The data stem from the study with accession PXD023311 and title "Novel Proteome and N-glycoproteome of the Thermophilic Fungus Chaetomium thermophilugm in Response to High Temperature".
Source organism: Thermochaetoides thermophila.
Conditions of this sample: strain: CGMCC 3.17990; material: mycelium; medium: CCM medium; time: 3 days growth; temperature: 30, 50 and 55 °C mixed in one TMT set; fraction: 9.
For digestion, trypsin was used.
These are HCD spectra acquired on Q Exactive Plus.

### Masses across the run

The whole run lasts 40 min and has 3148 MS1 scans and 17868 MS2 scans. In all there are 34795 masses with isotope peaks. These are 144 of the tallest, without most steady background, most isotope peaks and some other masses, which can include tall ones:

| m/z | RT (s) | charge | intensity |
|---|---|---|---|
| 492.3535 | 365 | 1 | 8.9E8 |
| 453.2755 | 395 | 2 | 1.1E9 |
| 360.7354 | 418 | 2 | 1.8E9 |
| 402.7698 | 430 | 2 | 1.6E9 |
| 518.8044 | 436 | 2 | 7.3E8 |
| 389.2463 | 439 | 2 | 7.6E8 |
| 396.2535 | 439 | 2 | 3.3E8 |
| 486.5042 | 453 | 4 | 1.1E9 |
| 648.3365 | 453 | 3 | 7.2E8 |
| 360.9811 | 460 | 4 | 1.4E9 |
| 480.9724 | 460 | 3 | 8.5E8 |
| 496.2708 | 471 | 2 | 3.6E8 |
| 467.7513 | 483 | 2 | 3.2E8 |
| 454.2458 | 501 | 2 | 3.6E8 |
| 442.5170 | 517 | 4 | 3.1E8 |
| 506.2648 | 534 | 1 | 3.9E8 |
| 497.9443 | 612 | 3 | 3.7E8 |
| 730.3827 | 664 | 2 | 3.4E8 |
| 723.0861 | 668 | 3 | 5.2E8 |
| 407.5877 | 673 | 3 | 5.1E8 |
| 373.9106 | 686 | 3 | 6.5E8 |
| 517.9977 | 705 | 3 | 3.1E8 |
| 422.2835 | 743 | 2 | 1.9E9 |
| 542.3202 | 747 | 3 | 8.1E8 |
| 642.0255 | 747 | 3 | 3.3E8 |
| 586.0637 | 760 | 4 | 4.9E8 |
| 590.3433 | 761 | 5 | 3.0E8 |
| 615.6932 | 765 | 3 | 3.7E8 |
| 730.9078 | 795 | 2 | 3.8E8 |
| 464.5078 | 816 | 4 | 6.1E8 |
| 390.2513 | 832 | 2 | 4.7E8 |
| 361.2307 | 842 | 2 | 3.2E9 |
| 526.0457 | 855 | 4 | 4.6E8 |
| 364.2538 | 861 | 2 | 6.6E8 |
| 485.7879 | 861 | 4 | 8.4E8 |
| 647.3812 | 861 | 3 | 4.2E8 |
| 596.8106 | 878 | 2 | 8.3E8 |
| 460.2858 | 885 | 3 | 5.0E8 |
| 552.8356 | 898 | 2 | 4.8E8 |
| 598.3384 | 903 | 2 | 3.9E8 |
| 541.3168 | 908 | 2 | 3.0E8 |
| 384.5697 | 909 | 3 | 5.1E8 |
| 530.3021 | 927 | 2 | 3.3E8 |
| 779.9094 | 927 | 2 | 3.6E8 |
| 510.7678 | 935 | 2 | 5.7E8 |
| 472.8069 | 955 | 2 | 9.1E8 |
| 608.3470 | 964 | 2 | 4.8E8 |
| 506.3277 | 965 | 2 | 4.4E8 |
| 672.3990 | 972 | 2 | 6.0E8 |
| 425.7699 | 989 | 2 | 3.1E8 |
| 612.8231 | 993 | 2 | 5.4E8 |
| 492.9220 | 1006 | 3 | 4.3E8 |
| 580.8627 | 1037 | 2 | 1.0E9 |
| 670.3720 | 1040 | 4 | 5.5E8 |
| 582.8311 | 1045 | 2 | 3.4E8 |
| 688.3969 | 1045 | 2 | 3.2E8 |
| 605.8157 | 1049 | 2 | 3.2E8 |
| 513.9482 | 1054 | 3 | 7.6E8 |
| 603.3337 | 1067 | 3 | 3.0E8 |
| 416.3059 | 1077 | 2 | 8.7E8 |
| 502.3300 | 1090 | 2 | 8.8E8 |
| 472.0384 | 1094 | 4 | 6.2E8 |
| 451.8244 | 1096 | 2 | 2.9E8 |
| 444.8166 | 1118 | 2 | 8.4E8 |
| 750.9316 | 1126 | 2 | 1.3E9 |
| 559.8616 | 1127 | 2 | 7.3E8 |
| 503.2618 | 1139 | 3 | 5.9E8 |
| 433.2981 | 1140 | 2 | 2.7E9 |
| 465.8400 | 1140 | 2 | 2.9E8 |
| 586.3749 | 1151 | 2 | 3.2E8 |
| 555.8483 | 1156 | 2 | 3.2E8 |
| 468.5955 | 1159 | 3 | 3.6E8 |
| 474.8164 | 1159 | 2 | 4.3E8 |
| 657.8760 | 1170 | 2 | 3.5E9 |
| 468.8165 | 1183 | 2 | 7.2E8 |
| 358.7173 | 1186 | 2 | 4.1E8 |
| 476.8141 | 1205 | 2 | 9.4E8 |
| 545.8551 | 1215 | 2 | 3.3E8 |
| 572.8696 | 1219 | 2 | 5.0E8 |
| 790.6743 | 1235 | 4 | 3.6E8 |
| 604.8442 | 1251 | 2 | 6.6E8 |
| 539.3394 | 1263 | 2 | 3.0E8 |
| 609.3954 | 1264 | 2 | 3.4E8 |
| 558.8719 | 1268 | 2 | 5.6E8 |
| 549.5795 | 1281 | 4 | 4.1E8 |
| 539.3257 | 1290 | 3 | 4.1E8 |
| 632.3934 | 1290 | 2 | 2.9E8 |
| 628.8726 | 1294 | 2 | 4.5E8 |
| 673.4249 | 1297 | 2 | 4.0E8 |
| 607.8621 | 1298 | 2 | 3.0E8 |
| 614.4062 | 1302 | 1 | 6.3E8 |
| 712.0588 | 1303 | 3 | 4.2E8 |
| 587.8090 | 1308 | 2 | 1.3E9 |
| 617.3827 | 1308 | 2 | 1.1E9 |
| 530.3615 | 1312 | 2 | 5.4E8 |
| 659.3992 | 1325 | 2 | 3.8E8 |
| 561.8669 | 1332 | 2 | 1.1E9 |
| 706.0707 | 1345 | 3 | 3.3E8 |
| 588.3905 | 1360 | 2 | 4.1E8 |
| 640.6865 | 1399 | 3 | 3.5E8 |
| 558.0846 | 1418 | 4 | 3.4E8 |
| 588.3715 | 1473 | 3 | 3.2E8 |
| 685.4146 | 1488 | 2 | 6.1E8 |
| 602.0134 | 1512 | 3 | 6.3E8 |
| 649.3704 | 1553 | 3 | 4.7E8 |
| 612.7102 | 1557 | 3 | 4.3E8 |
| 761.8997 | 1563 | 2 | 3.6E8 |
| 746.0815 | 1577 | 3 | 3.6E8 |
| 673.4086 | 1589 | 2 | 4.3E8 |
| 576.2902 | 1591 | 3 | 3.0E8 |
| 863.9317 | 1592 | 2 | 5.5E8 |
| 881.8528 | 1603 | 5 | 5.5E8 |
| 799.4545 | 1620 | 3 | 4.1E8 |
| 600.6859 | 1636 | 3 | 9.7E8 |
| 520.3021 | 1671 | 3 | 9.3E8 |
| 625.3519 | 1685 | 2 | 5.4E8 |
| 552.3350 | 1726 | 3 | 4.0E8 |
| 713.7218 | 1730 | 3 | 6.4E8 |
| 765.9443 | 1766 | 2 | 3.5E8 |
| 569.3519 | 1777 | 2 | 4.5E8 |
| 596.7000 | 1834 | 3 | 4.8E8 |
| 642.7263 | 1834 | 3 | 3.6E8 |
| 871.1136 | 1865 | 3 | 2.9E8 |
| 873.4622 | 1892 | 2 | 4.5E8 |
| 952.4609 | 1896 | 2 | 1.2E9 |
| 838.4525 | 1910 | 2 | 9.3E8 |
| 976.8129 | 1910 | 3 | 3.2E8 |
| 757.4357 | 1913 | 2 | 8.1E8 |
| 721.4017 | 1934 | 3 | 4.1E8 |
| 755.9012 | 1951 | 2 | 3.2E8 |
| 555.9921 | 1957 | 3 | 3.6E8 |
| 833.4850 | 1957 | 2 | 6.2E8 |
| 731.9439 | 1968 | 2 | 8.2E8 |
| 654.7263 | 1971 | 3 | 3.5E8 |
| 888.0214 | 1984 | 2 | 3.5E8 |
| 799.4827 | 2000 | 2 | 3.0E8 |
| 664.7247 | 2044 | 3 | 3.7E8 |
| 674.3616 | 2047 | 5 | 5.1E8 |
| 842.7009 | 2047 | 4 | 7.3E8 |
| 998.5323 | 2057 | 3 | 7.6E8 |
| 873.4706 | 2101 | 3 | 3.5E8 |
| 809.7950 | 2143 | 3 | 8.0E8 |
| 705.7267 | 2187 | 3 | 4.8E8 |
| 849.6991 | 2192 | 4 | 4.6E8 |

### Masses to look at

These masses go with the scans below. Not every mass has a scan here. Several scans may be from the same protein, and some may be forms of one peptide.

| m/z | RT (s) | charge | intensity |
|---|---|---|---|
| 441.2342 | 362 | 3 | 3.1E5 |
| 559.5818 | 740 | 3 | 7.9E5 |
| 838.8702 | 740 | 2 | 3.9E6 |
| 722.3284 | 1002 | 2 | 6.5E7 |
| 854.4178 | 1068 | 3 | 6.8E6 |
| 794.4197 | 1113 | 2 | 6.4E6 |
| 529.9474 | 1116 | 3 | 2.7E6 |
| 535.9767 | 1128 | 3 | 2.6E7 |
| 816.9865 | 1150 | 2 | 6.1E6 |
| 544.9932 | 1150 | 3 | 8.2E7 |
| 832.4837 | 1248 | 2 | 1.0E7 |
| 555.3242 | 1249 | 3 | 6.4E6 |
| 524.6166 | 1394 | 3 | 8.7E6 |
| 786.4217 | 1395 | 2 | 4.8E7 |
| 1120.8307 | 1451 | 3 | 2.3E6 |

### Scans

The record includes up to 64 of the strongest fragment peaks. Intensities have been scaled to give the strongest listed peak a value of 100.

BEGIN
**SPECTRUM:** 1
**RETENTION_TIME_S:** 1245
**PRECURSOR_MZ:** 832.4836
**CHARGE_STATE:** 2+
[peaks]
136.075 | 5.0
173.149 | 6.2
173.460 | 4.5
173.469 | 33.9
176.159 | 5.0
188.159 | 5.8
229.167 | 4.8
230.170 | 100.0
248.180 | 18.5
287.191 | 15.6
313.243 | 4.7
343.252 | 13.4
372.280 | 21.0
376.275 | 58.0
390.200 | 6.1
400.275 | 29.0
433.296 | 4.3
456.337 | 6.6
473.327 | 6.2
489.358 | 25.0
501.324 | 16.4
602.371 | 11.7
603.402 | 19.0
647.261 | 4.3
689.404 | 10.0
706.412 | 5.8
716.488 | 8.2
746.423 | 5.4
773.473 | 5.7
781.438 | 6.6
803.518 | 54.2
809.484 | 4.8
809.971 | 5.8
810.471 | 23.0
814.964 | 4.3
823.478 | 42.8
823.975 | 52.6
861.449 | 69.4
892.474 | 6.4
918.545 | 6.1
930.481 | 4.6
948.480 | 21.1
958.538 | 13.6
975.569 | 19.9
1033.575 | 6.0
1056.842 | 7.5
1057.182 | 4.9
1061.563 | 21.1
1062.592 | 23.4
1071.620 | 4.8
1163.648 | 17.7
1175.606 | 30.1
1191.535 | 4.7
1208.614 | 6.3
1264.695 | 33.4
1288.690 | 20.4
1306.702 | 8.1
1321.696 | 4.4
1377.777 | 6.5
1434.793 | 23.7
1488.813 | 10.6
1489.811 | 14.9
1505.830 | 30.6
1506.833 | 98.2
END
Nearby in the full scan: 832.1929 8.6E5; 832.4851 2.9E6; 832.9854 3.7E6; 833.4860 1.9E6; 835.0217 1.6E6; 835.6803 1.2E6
Peak labels:
- y1, 376.275
- y2, 489.358
- y3, 603.402
- y4, 716.488
- y5, 803.518
- y6, 918.545
- y7, 975.569
- y8, 1062.592
- y9, 1163.648
- y10, 1264.695
- y11, 1377.777
- b1, 287.191
- b2, 400.275
- b3, 501.324
- b4, 602.371
- b5, 689.404
- b6, 746.423
- b7, 861.449
- b8, 948.480
- b9, 1061.563
- b10, 1175.606
- b11, 1288.690
- y7-NH3, 958.538
- b8-H2O, 930.481
- a2, 372.280
- a3, 473.327
- a9, 1033.575
- p-H2O(2+), 823.478
- p-NH3(2+), 823.975
- tag ion, 230.170
Best candidate: (tmt)-GITTSGDSLNLK(tmt)
Confidence: very strong, 99%
Protein: Glucanase (CTHT_0031000, G0S477, Chaetomium thermophilum)

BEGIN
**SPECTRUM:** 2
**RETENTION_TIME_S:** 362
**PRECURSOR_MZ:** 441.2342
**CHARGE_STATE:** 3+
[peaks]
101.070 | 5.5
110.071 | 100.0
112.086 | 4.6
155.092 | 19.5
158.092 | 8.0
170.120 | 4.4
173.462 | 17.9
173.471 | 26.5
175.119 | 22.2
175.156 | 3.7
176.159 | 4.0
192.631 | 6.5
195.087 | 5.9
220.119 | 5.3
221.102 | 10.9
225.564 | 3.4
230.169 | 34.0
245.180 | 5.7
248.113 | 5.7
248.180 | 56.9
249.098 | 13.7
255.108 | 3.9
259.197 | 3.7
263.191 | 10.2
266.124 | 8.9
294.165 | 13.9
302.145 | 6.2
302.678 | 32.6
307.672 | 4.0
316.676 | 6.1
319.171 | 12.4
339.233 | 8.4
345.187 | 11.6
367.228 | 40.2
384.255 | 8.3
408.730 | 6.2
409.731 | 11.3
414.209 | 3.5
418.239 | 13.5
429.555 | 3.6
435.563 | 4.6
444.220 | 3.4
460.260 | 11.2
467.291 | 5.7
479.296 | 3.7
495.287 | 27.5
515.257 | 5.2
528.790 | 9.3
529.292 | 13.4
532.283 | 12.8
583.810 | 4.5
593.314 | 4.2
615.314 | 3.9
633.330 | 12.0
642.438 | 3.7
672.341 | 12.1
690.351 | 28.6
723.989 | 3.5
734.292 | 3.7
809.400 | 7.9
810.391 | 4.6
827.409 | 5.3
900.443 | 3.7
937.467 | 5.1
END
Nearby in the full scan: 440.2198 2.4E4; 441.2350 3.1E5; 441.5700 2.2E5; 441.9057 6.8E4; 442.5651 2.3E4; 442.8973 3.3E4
Peak labels:
- y1, 175.119
- y3, 319.171
- y4, 418.239
- y5, 532.283
- y6, 633.330
- y7, 690.351
- y8, 827.409
- y8(2+), 414.209
- b1, 367.228
- b2, 495.287
- b3(2+), 316.676
- b4(2+), 345.187
- y1-NH3, 158.092
- y3-NH3, 302.145
- y5-NH3, 515.257
- y8-H2O, 809.400
- y8-NH3, 810.391
- b3-NH3, 615.314
- b3-H2O(2+), 307.672
- b4-NH3, 672.341
- b6-NH3(2+), 444.220
- a1, 339.233
- a2, 467.291
- p-NH3(3+), 435.563
- int HG, 195.087
- int QH, 266.124
- immonium Q, 101.070
- immonium H, 110.071
- immonium R-NH3, 112.086
- tag ion, 230.169
Best candidate: (tmt)-HQHGTNVGSR
Confidence: very strong, 99%
Protein: Glucanase (CTHT_0031000, G0S477, Chaetomium thermophilum)

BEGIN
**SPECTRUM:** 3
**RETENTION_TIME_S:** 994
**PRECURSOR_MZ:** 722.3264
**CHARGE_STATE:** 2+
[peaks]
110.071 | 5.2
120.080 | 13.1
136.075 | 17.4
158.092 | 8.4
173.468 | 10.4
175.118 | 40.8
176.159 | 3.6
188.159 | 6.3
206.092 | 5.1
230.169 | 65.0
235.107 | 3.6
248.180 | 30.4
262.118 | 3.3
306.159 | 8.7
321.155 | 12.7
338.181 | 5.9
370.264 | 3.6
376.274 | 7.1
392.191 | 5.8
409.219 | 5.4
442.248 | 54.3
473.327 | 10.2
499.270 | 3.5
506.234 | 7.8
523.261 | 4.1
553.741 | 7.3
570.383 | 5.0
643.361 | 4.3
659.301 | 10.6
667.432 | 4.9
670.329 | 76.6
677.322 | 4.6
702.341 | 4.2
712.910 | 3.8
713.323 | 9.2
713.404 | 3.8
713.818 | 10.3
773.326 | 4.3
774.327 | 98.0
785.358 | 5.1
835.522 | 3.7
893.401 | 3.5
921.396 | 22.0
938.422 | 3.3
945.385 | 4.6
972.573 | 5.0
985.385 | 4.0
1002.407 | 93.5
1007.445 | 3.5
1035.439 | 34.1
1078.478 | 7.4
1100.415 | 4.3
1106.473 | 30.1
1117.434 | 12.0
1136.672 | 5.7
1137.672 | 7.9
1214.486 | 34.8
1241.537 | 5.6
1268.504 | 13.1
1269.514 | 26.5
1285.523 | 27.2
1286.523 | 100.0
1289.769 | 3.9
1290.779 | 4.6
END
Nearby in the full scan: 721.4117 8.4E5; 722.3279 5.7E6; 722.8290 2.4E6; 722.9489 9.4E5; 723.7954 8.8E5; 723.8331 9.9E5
Peak labels:
- y1, 175.118
- y2, 338.181
- y3, 409.219
- y4, 523.261
- y5, 670.329
- y6, 785.358
- y7, 945.385
- y8, 1002.407
- y9, 1117.434
- b2, 442.248
- b3, 499.270
- b4, 659.301
- b5, 774.327
- b6, 921.396
- b7, 1035.439
- b8, 1106.473
- y1-NH3, 158.092
- y2-NH3, 321.155
- y3-NH3, 392.191
- y4-NH3, 506.234
- y8-NH3, 985.385
- y9-NH3, 1100.415
- a6, 893.401
- a7, 1007.445
- a8, 1078.478
- p-H2O(2+), 713.323
- p-NH3(2+), 713.818
- int AY, 235.107
- int FN, 262.118
- immonium F, 120.080
- immonium Y, 136.075
- tag ion, 230.169
Best candidate: (tmt)-PDGC(cam)DFNAYR
Confidence: very strong, 99%
Protein: Glucanase (CTHT_0031000, G0S477, Chaetomium thermophilum)

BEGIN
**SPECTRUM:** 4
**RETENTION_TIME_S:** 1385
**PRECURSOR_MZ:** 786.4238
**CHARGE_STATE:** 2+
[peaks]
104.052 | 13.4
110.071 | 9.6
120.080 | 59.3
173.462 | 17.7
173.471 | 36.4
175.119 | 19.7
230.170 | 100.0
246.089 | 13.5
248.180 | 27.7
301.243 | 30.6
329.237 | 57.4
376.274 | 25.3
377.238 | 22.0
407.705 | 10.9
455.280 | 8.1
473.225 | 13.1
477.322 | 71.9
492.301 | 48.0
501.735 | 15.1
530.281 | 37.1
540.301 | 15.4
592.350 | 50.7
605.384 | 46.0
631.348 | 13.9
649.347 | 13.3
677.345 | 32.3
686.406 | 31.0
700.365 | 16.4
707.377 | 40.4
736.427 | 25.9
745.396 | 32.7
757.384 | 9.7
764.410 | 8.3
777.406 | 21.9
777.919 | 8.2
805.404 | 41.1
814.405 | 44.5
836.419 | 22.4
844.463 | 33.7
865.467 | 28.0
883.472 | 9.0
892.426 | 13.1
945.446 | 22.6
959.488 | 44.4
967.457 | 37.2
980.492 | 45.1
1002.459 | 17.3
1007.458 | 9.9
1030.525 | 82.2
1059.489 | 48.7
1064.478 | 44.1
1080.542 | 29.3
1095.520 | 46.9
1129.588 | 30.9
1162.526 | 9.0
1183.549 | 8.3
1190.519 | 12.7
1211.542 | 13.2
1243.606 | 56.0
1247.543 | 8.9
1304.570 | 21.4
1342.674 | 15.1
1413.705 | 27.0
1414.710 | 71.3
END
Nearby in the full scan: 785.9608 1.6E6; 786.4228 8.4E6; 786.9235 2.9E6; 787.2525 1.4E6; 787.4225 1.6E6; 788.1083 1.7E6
Peak labels:
- y1, 376.274
- y2, 477.322
- y3, 592.350
- y4, 707.377
- y5, 836.419
- y6, 967.457
- y7, 1080.542
- y8, 1243.606
- b1, 329.237
- b2, 492.301
- b3, 605.384
- b4, 736.427
- b5, 865.467
- b6, 980.492
- b7, 1095.520
- a1, 301.243
- immonium M, 104.052
- tag ion, 230.170
Best candidate: (tmt)-VYLMEN(deam)DTK(tmt)
Confidence: very strong, 99%
Protein: Glucanase (CTHT_0031000, G0S477, Chaetomium thermophilum)

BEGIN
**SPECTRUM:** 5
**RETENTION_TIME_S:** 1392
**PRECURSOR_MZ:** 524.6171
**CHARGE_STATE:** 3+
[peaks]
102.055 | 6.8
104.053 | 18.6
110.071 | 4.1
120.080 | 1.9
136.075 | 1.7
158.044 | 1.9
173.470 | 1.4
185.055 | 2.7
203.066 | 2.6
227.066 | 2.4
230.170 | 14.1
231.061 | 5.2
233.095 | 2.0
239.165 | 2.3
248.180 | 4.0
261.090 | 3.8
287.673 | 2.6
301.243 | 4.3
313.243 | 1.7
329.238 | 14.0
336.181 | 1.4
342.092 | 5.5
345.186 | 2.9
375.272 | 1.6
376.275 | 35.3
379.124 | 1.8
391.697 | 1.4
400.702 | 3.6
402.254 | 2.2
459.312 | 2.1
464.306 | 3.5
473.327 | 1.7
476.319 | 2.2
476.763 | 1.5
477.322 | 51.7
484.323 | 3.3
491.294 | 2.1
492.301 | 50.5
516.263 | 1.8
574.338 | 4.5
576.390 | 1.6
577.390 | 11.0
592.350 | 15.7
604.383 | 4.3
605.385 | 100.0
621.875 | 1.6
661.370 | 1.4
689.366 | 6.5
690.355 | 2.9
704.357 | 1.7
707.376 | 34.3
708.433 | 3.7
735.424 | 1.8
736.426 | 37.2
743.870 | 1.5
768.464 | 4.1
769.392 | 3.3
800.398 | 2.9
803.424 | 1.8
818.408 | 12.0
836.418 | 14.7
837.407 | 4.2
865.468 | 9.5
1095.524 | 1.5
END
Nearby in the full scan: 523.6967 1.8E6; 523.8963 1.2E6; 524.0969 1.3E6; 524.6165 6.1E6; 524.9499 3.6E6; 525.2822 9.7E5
Same neutral mass as scan 4, at another charge and at about the same time. Shared peaks include that scan's b4, b5, b7, y1, y2, y3, y4 and y5.
Peak labels:
- y1, 376.275
- y2, 477.322
- y2(2+), 239.165
- y3, 592.350
- y4, 707.376
- y5, 836.418
- b1, 329.238
- b2, 492.301
- b3, 605.385
- b4, 736.426
- b5, 865.468
- b7, 1095.524
- y2-H2O, 459.312
- y3-H2O, 574.338
- y3-H2O(2+), 287.673
- y4-H2O, 689.366
- y4-NH3, 690.355
- y4-H2O(2+), 345.186
- y5-H2O, 818.408
- a1, 301.243
- a2, 464.306
- a3, 577.390
- a4, 708.433
- int N(deam)D-CO, 203.066
- int N(deam)D, 231.061
- int ME-CO, 233.095
- int ME, 261.090
- immonium E, 102.055
- immonium M, 104.053
- immonium Y, 136.075
- tag ion, 230.170
Best candidate: (tmt)-VYLMEN(deam)DTK(tmt)
Confidence: very strong, 99%
Protein: Glucanase (CTHT_0031000, G0S477, Chaetomium thermophilum)

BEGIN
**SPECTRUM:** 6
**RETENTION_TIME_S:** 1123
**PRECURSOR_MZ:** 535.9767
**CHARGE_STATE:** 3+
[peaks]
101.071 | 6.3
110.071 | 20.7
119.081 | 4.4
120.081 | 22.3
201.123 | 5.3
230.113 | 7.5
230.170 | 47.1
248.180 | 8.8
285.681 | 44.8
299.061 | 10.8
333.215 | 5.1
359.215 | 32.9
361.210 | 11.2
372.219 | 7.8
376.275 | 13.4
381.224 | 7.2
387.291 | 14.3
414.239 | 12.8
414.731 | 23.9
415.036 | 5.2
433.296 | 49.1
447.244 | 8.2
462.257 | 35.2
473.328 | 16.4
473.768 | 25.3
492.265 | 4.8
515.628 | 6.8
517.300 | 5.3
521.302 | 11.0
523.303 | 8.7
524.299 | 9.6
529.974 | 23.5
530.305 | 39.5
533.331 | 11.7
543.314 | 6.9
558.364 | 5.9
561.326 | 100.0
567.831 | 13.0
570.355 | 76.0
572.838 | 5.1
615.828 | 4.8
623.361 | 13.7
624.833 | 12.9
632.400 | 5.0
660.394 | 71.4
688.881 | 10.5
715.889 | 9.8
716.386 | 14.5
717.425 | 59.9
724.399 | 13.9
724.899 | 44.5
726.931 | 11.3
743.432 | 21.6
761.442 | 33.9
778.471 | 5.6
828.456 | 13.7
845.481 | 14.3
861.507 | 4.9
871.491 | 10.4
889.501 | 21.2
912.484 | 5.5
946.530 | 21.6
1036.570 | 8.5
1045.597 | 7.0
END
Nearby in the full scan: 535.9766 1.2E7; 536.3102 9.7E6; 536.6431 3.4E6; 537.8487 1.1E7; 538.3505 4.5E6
Peak labels:
- y1, 376.275
- y2, 570.355
- y2(2+), 285.681
- y3, 717.425
- y3(2+), 359.215
- y4, 845.481
- y5, 946.530
- y5(2+), 473.768
- y6, 1045.597
- y6(2+), 523.303
- y7(2+), 572.838
- y8(2+), 623.361
- b1, 361.210
- b2, 462.257
- b3, 561.326
- b4, 660.394
- b5, 761.442
- b6, 889.501
- b7, 1036.570
- b8(2+), 615.828
- y4-NH3, 828.456
- y4-NH3(2+), 414.731
- b3-H2O, 543.314
- b5-H2O, 743.432
- b6-H2O, 871.491
- a1, 333.215
- a3, 533.331
- a4, 632.400
- a6, 861.507
- p-H2O(3+), 529.974
- p-NH3(3+), 530.305
- int TV, 201.123
- int TQ, 230.113
- immonium Q, 101.071
- immonium H, 110.071
- immonium F, 120.081
- tag ion, 230.170
Best candidate: (tmt)-MTVVTQFH(cam)K(tmt)
Confidence: strong, 90%
Protein: Glucanase (CTHT_0031000, G0S477, Chaetomium thermophilum)

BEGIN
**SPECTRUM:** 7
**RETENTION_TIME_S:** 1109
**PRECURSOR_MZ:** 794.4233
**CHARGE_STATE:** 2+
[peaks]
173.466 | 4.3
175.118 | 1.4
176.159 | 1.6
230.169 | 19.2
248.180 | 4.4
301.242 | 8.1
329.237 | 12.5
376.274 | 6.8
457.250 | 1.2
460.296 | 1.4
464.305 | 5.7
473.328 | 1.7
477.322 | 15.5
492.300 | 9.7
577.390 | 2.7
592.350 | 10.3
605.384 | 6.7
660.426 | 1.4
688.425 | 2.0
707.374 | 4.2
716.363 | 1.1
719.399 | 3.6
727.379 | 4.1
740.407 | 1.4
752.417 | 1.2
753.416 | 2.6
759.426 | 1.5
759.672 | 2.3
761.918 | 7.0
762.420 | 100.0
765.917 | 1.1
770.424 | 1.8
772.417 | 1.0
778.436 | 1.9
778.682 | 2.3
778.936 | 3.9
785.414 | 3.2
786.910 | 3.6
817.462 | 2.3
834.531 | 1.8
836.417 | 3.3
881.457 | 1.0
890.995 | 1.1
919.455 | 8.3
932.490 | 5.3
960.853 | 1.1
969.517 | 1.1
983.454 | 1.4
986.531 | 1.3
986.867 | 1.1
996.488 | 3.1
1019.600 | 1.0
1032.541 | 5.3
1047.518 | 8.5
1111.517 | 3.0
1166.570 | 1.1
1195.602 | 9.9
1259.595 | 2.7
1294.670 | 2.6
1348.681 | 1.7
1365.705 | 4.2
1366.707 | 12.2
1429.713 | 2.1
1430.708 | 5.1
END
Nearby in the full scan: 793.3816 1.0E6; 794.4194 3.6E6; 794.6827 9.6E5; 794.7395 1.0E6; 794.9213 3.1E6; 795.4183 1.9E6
Relative to scan 4, the neutral mass is about 16.00 Da heavier. Recurring here: scan 4's b1, b2, b3, y1, y2, y3, y4 and y5. Shifted by that mass: scan 4's b4 to 752.417, b5 to 881.457, b6 to 996.488, b7 to 1111.517, y6 to 983.454.
Peak labels:
- y1, 376.274
- y2, 477.322
- y3, 592.350
- y4, 707.374
- y5, 836.417
- y6, 983.454
- y8, 1259.595
- b1, 329.237
- b2, 492.300
- b3, 605.384
- b4, 752.417
- b5, 881.457
- b6, 996.488
- b7, 1111.517
- y2-NH3, 460.296
- y6-CH4SO, 919.455
- y7-CH4SO, 1032.541
- y8-CH4SO, 1195.602
- b4-CH4SO, 688.425
- b5-CH4SO, 817.462
- b6-CH4SO, 932.490
- b7-CH4SO, 1047.518
- a1, 301.242
- a2, 464.305
- a3, 577.390
- p-CH4SO(2+), 762.420
- p-H2O(2+), 785.414
- tag ion, 230.169
Best candidate: (tmt)-VYLM(ox)EN(deam)DTK(tmt)
Confidence: very strong, 99%
Protein: Glucanase (CTHT_0031000, G0S477, Chaetomium thermophilum)

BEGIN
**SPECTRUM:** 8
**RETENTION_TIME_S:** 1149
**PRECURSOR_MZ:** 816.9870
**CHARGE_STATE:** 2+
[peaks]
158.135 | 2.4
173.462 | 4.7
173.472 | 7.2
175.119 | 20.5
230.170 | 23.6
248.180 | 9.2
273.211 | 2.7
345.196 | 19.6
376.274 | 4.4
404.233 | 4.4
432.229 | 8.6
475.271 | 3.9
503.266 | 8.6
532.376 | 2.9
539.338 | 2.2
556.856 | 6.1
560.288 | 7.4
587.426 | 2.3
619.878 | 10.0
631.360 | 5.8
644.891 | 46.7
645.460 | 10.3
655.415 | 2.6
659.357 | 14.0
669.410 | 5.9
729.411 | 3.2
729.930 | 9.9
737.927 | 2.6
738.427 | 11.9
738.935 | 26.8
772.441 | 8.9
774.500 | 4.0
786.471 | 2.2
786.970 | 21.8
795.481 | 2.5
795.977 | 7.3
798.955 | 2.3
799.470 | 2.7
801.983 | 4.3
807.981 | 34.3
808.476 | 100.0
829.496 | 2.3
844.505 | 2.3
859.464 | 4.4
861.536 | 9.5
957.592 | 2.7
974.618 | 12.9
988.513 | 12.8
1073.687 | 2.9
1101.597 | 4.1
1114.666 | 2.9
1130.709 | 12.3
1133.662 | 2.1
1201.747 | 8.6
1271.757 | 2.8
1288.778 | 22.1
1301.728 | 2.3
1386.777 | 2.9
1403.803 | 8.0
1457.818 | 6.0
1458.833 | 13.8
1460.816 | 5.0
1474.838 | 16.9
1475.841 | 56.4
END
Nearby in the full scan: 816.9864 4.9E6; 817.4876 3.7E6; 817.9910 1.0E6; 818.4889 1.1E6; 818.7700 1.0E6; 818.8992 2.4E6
Peak labels:
- y1, 175.119
- y2, 532.376
- y3, 645.460
- y4, 774.500
- y5, 861.536
- y6, 974.618
- y7, 1073.687
- y8, 1130.709
- y9, 1201.747
- y10, 1288.778
- y10(2+), 644.891
- b1, 345.196
- b2, 432.229
- b3, 503.266
- b4, 560.288
- b5, 659.357
- b6, 772.441
- b7, 859.464
- b8, 988.513
- b9, 1101.597
- b10(2+), 729.930
- y5-NH3, 844.505
- y6-NH3, 957.592
- y8-H2O(2+), 556.856
- y10-NH3, 1271.757
- a2, 404.233
- a3, 475.271
- a5, 631.360
- p-H2O(2+), 807.981
- p-NH3(2+), 808.476
- tag ion, 230.170
Best candidate: (tmt)-N(deam)SAGVLSEIK(tmt)R
Confidence: very strong, 99%
Protein: Glucanase (CTHT_0031000, G0S477, Chaetomium thermophilum)

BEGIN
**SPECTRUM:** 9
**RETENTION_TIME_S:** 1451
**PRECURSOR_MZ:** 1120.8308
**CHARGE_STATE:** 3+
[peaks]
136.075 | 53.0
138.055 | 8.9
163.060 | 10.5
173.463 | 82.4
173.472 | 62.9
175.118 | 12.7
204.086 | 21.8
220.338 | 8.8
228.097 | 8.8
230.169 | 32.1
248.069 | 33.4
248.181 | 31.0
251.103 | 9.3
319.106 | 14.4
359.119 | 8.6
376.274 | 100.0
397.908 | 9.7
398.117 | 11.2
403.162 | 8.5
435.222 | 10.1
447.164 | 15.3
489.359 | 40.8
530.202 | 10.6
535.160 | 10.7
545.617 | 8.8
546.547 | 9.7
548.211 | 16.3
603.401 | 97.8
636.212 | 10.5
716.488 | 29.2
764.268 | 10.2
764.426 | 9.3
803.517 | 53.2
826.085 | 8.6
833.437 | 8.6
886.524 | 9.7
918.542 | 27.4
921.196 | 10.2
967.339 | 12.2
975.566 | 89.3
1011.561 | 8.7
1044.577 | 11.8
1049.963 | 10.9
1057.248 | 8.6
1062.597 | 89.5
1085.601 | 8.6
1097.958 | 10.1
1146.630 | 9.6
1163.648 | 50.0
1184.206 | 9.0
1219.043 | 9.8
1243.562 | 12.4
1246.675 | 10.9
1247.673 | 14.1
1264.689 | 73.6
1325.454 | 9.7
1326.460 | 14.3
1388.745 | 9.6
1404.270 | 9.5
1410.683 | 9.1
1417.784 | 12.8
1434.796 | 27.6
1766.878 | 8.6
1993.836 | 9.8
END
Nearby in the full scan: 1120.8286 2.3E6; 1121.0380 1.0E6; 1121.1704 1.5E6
Against scan 1, the neutral mass is about 1696.52 Da heavier. Shared peaks include scan 1's y3, y4, y5, y6, y7, y8, y9 and y10.
Peak labels:
- y1, 376.274
- y2, 489.359
- y3, 603.401
- y4, 716.488
- y5, 803.517
- y6, 918.542
- y7, 975.566
- y8, 1062.597
- y9, 1163.648
- y10, 1264.689
- y12, 1434.796
- b2, 248.069
- b3, 319.106
- b4, 447.164
- b5, 548.211
- b8, 967.339
- b12, 1325.454
- y8-H2O, 1044.577
- y10-H2O, 1246.675
- y10-NH3, 1247.673
- b5-H2O, 530.202
- int YS, 251.103
- int DGAD, 359.119
- int TYGI, 435.222
- int C(cam)C(cam)VD, 535.160
- immonium Y, 136.075
- tag ion, 230.169
- b12+i, 1326.460
Best candidate: SC(cam)AQTC(cam)C(cam)VDGADYSSTYGITTSGDSLNLK(tmt)
Confidence: very strong, 99%
Protein: Glucanase (CTHT_0031000, G0S477, Chaetomium thermophilum)

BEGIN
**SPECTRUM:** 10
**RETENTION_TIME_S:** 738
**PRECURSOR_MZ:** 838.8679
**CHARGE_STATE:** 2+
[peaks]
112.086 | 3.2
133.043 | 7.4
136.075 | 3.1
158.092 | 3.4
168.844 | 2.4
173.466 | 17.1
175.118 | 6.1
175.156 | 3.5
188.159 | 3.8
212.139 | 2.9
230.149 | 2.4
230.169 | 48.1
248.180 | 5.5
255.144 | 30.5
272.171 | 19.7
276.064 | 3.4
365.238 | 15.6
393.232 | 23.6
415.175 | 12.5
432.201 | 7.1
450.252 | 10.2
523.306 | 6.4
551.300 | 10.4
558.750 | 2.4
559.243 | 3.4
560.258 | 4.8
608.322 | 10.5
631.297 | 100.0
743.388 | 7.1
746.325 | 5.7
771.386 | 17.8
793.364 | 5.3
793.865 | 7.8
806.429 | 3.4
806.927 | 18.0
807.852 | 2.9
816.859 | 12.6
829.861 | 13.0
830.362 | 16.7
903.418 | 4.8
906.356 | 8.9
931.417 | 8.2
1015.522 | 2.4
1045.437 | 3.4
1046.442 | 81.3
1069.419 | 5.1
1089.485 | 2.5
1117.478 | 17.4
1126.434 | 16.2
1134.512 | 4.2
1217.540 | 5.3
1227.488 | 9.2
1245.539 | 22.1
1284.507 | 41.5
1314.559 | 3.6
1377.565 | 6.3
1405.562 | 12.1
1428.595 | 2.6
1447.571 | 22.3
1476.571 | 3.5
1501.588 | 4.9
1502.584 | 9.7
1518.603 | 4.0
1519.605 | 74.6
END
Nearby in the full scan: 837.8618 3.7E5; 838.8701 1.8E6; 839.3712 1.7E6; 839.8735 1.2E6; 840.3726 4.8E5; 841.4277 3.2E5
Peak labels:
- y1, 175.118
- y2, 272.171
- y3, 432.201
- y4, 560.258
- y5, 631.297
- y6, 746.325
- y7, 906.356
- y8, 1069.419
- y9, 1126.434
- y10, 1227.488
- y11, 1284.507
- b1, 393.232
- b2, 450.252
- b3, 551.300
- b4, 608.322
- b5, 771.386
- b6, 931.417
- b7, 1046.442
- b8, 1117.478
- b9, 1245.539
- b10, 1405.562
- y1-NH3, 158.092
- y2-NH3, 255.144
- y3-NH3, 415.175
- a1, 365.238
- a3, 523.306
- a5, 743.388
- a6, 903.418
- a8, 1089.485
- a9, 1217.540
- a10, 1377.565
- p-H2O(2+), 829.861
- p-NH3(2+), 830.362
- int C(cam)D, 276.064
- immonium R-NH3, 112.086
- immonium C(cam), 133.043
- immonium Y, 136.075
- tag ion, 230.169
Best candidate: (tmt)-YGTGYC(cam)DAQC(cam)PR
Confidence: very strong, 99%
Protein: Glucanase (CTHT_0031000, G0S477, Chaetomium thermophilum)

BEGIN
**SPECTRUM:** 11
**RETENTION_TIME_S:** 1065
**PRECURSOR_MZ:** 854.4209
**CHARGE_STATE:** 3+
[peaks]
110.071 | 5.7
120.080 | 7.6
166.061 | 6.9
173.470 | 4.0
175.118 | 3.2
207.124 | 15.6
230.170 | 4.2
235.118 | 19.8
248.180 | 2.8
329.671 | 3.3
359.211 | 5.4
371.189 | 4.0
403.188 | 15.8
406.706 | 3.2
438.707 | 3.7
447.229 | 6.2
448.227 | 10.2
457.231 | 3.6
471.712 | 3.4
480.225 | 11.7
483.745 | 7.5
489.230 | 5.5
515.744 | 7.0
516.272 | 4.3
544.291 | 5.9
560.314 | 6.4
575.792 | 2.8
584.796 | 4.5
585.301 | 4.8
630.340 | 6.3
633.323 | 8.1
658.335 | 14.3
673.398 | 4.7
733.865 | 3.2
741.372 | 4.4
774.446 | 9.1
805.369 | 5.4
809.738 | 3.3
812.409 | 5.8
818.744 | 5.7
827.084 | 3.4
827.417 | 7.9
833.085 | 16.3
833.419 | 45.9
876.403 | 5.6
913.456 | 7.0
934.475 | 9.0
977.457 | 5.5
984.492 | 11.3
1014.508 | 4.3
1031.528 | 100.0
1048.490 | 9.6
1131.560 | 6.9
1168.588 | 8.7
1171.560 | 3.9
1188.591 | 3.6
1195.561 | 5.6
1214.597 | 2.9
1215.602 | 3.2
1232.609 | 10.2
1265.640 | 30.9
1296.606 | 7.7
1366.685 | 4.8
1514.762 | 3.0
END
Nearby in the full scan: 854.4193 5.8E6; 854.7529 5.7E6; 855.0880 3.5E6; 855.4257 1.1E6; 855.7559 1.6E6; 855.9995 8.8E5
Peak labels:
- y1, 175.118
- y4, 447.229
- y5, 560.314
- y6, 673.398
- y7, 774.446
- y8, 934.475
- y9, 1031.528
- y9(2+), 516.272
- y10, 1168.588
- y10(2+), 584.796
- y11, 1265.640
- y11(2+), 633.323
- y12, 1366.685
- b1, 359.211
- b3, 544.291
- b4, 658.335
- b5, 805.369
- b6, 876.403
- b7, 977.457
- b8, 1048.490
- b9, 1195.561
- b10, 1296.606
- y9-NH3, 1014.508
- y10-H2O(2+), 575.792
- b5-CH4SO, 741.372
- b6-CH4SO, 812.409
- b7-CH4SO, 913.456
- b8-CH4SO, 984.492
- b9-CH4SO, 1131.560
- b10-CH4SO, 1232.609
- a4, 630.340
- p-CH4SO(3+), 833.085
- int PH-CO, 207.124
- int PH, 235.118
- int PC(cam)TII, 585.301
- immonium H, 110.071
- immonium F, 120.080
- tag ion, 230.170
- p-CH4SO(3+)+i, 833.419
Best candidate: (tmt)-EANNM(ox)ATAFTPHPC(cam)TIIGQSR
Confidence: very strong, 99%
Protein: Glucanase (CTHT_0031000, G0S477, Chaetomium thermophilum)

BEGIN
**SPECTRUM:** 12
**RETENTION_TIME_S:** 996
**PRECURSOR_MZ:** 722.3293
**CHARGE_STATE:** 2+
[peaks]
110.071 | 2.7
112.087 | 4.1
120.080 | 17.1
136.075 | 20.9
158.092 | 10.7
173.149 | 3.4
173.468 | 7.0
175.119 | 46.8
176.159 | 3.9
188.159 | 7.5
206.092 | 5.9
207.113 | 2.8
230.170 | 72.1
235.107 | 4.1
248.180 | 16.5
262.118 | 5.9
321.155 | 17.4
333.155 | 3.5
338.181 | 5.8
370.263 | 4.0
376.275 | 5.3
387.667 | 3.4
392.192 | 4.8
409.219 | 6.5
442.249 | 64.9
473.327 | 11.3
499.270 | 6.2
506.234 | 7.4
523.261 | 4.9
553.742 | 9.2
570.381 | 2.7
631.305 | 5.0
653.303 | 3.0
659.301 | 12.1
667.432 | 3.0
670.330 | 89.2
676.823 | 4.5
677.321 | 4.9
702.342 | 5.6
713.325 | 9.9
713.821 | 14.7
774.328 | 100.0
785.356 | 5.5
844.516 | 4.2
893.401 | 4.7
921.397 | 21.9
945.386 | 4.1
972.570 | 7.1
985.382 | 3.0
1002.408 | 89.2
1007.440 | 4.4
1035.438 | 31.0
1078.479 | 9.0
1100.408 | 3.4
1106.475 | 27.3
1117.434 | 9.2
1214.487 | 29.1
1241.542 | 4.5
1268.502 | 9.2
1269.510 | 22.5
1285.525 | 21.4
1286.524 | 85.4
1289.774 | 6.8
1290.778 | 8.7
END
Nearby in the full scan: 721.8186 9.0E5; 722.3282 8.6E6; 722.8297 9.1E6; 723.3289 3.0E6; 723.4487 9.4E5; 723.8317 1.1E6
The same precursor as scan 3 and at about the same time. Recurring here: scan 3's y2, y3, y4, y5, y6, y7, y8 and y9.
Peak labels:
- y1, 175.119
- y2, 338.181
- y3, 409.219
- y4, 523.261
- y5, 670.330
- y6, 785.356
- y7, 945.386
- y8, 1002.408
- y9, 1117.434
- b2, 442.249
- b3, 499.270
- b4, 659.301
- b5, 774.328
- b6, 921.397
- b7, 1035.438
- b8, 1106.475
- y1-NH3, 158.092
- y2-NH3, 321.155
- y3-NH3, 392.192
- y4-NH3, 506.234
- y5-NH3, 653.303
- y8-NH3, 985.382
- y9-NH3, 1100.408
- a4, 631.305
- a6, 893.401
- a7, 1007.440
- a8, 1078.479
- p-H2O(2+), 713.325
- p-NH3(2+), 713.821
- int AY-CO, 207.113
- int AY, 235.107
- int FN, 262.118
- int FNA, 333.155
- immonium R-NH3, 112.087
- immonium F, 120.080
- immonium Y, 136.075
- tag ion, 230.170
Best candidate: (tmt)-PDGC(cam)DFNAYR
Confidence: very strong, 99%
Protein: Glucanase (CTHT_0031000, G0S477, Chaetomium thermophilum)

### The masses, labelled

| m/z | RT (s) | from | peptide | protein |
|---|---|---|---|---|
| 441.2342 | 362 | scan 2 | (tmt)-HQHGTNVGSR | Glucanase (G0S477) |
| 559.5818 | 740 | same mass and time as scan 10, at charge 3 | (tmt)-YGTGYC(cam)DAQC(cam)PR | Glucanase (G0S477) |
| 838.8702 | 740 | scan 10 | (tmt)-YGTGYC(cam)DAQC(cam)PR | Glucanase (G0S477) |
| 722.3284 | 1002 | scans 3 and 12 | (tmt)-PDGC(cam)DFNAYR | Glucanase (G0S477) |
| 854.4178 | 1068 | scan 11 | (tmt)-EANNM(ox)ATAFTPHPC(cam)TIIGQSR | Glucanase (G0S477) |
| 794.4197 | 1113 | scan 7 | (tmt)-VYLM(ox)EN(deam)DTK(tmt) | Glucanase (G0S477) |
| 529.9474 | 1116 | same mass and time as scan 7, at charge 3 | (tmt)-VYLM(ox)EN(deam)DTK(tmt) | Glucanase (G0S477) |
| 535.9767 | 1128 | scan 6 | (tmt)-MTVVTQFH(cam)K(tmt) | Glucanase (G0S477) |
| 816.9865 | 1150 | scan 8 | (tmt)-N(deam)SAGVLSEIK(tmt)R | Glucanase (G0S477) |
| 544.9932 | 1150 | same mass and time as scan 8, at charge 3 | (tmt)-N(deam)SAGVLSEIK(tmt)R | Glucanase (G0S477) |
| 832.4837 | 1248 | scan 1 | (tmt)-GITTSGDSLNLK(tmt) | Glucanase (G0S477) |
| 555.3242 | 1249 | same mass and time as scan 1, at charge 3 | (tmt)-GITTSGDSLNLK(tmt) | Glucanase (G0S477) |
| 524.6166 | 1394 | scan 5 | (tmt)-VYLMEN(deam)DTK(tmt) | Glucanase (G0S477) |
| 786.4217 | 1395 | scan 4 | (tmt)-VYLMEN(deam)DTK(tmt) | Glucanase (G0S477) |
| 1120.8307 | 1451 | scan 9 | SC(cam)AQTC(cam)C(cam)VDGADYSSTYGITTSGDSLNLK(tmt) | Glucanase (G0S477) |

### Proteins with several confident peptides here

- Scans 1, 2, 3, 4, 5, 6, 7, 8, 9, 10, 11 and 12: 9 peptides of Glucanase (CTHT_0031000, G0S477, Chaetomium thermophilum). These scans cover residues 84-112, 117-135, 186-197, 236-256, 277-286 and 305-324 of its 530 residues.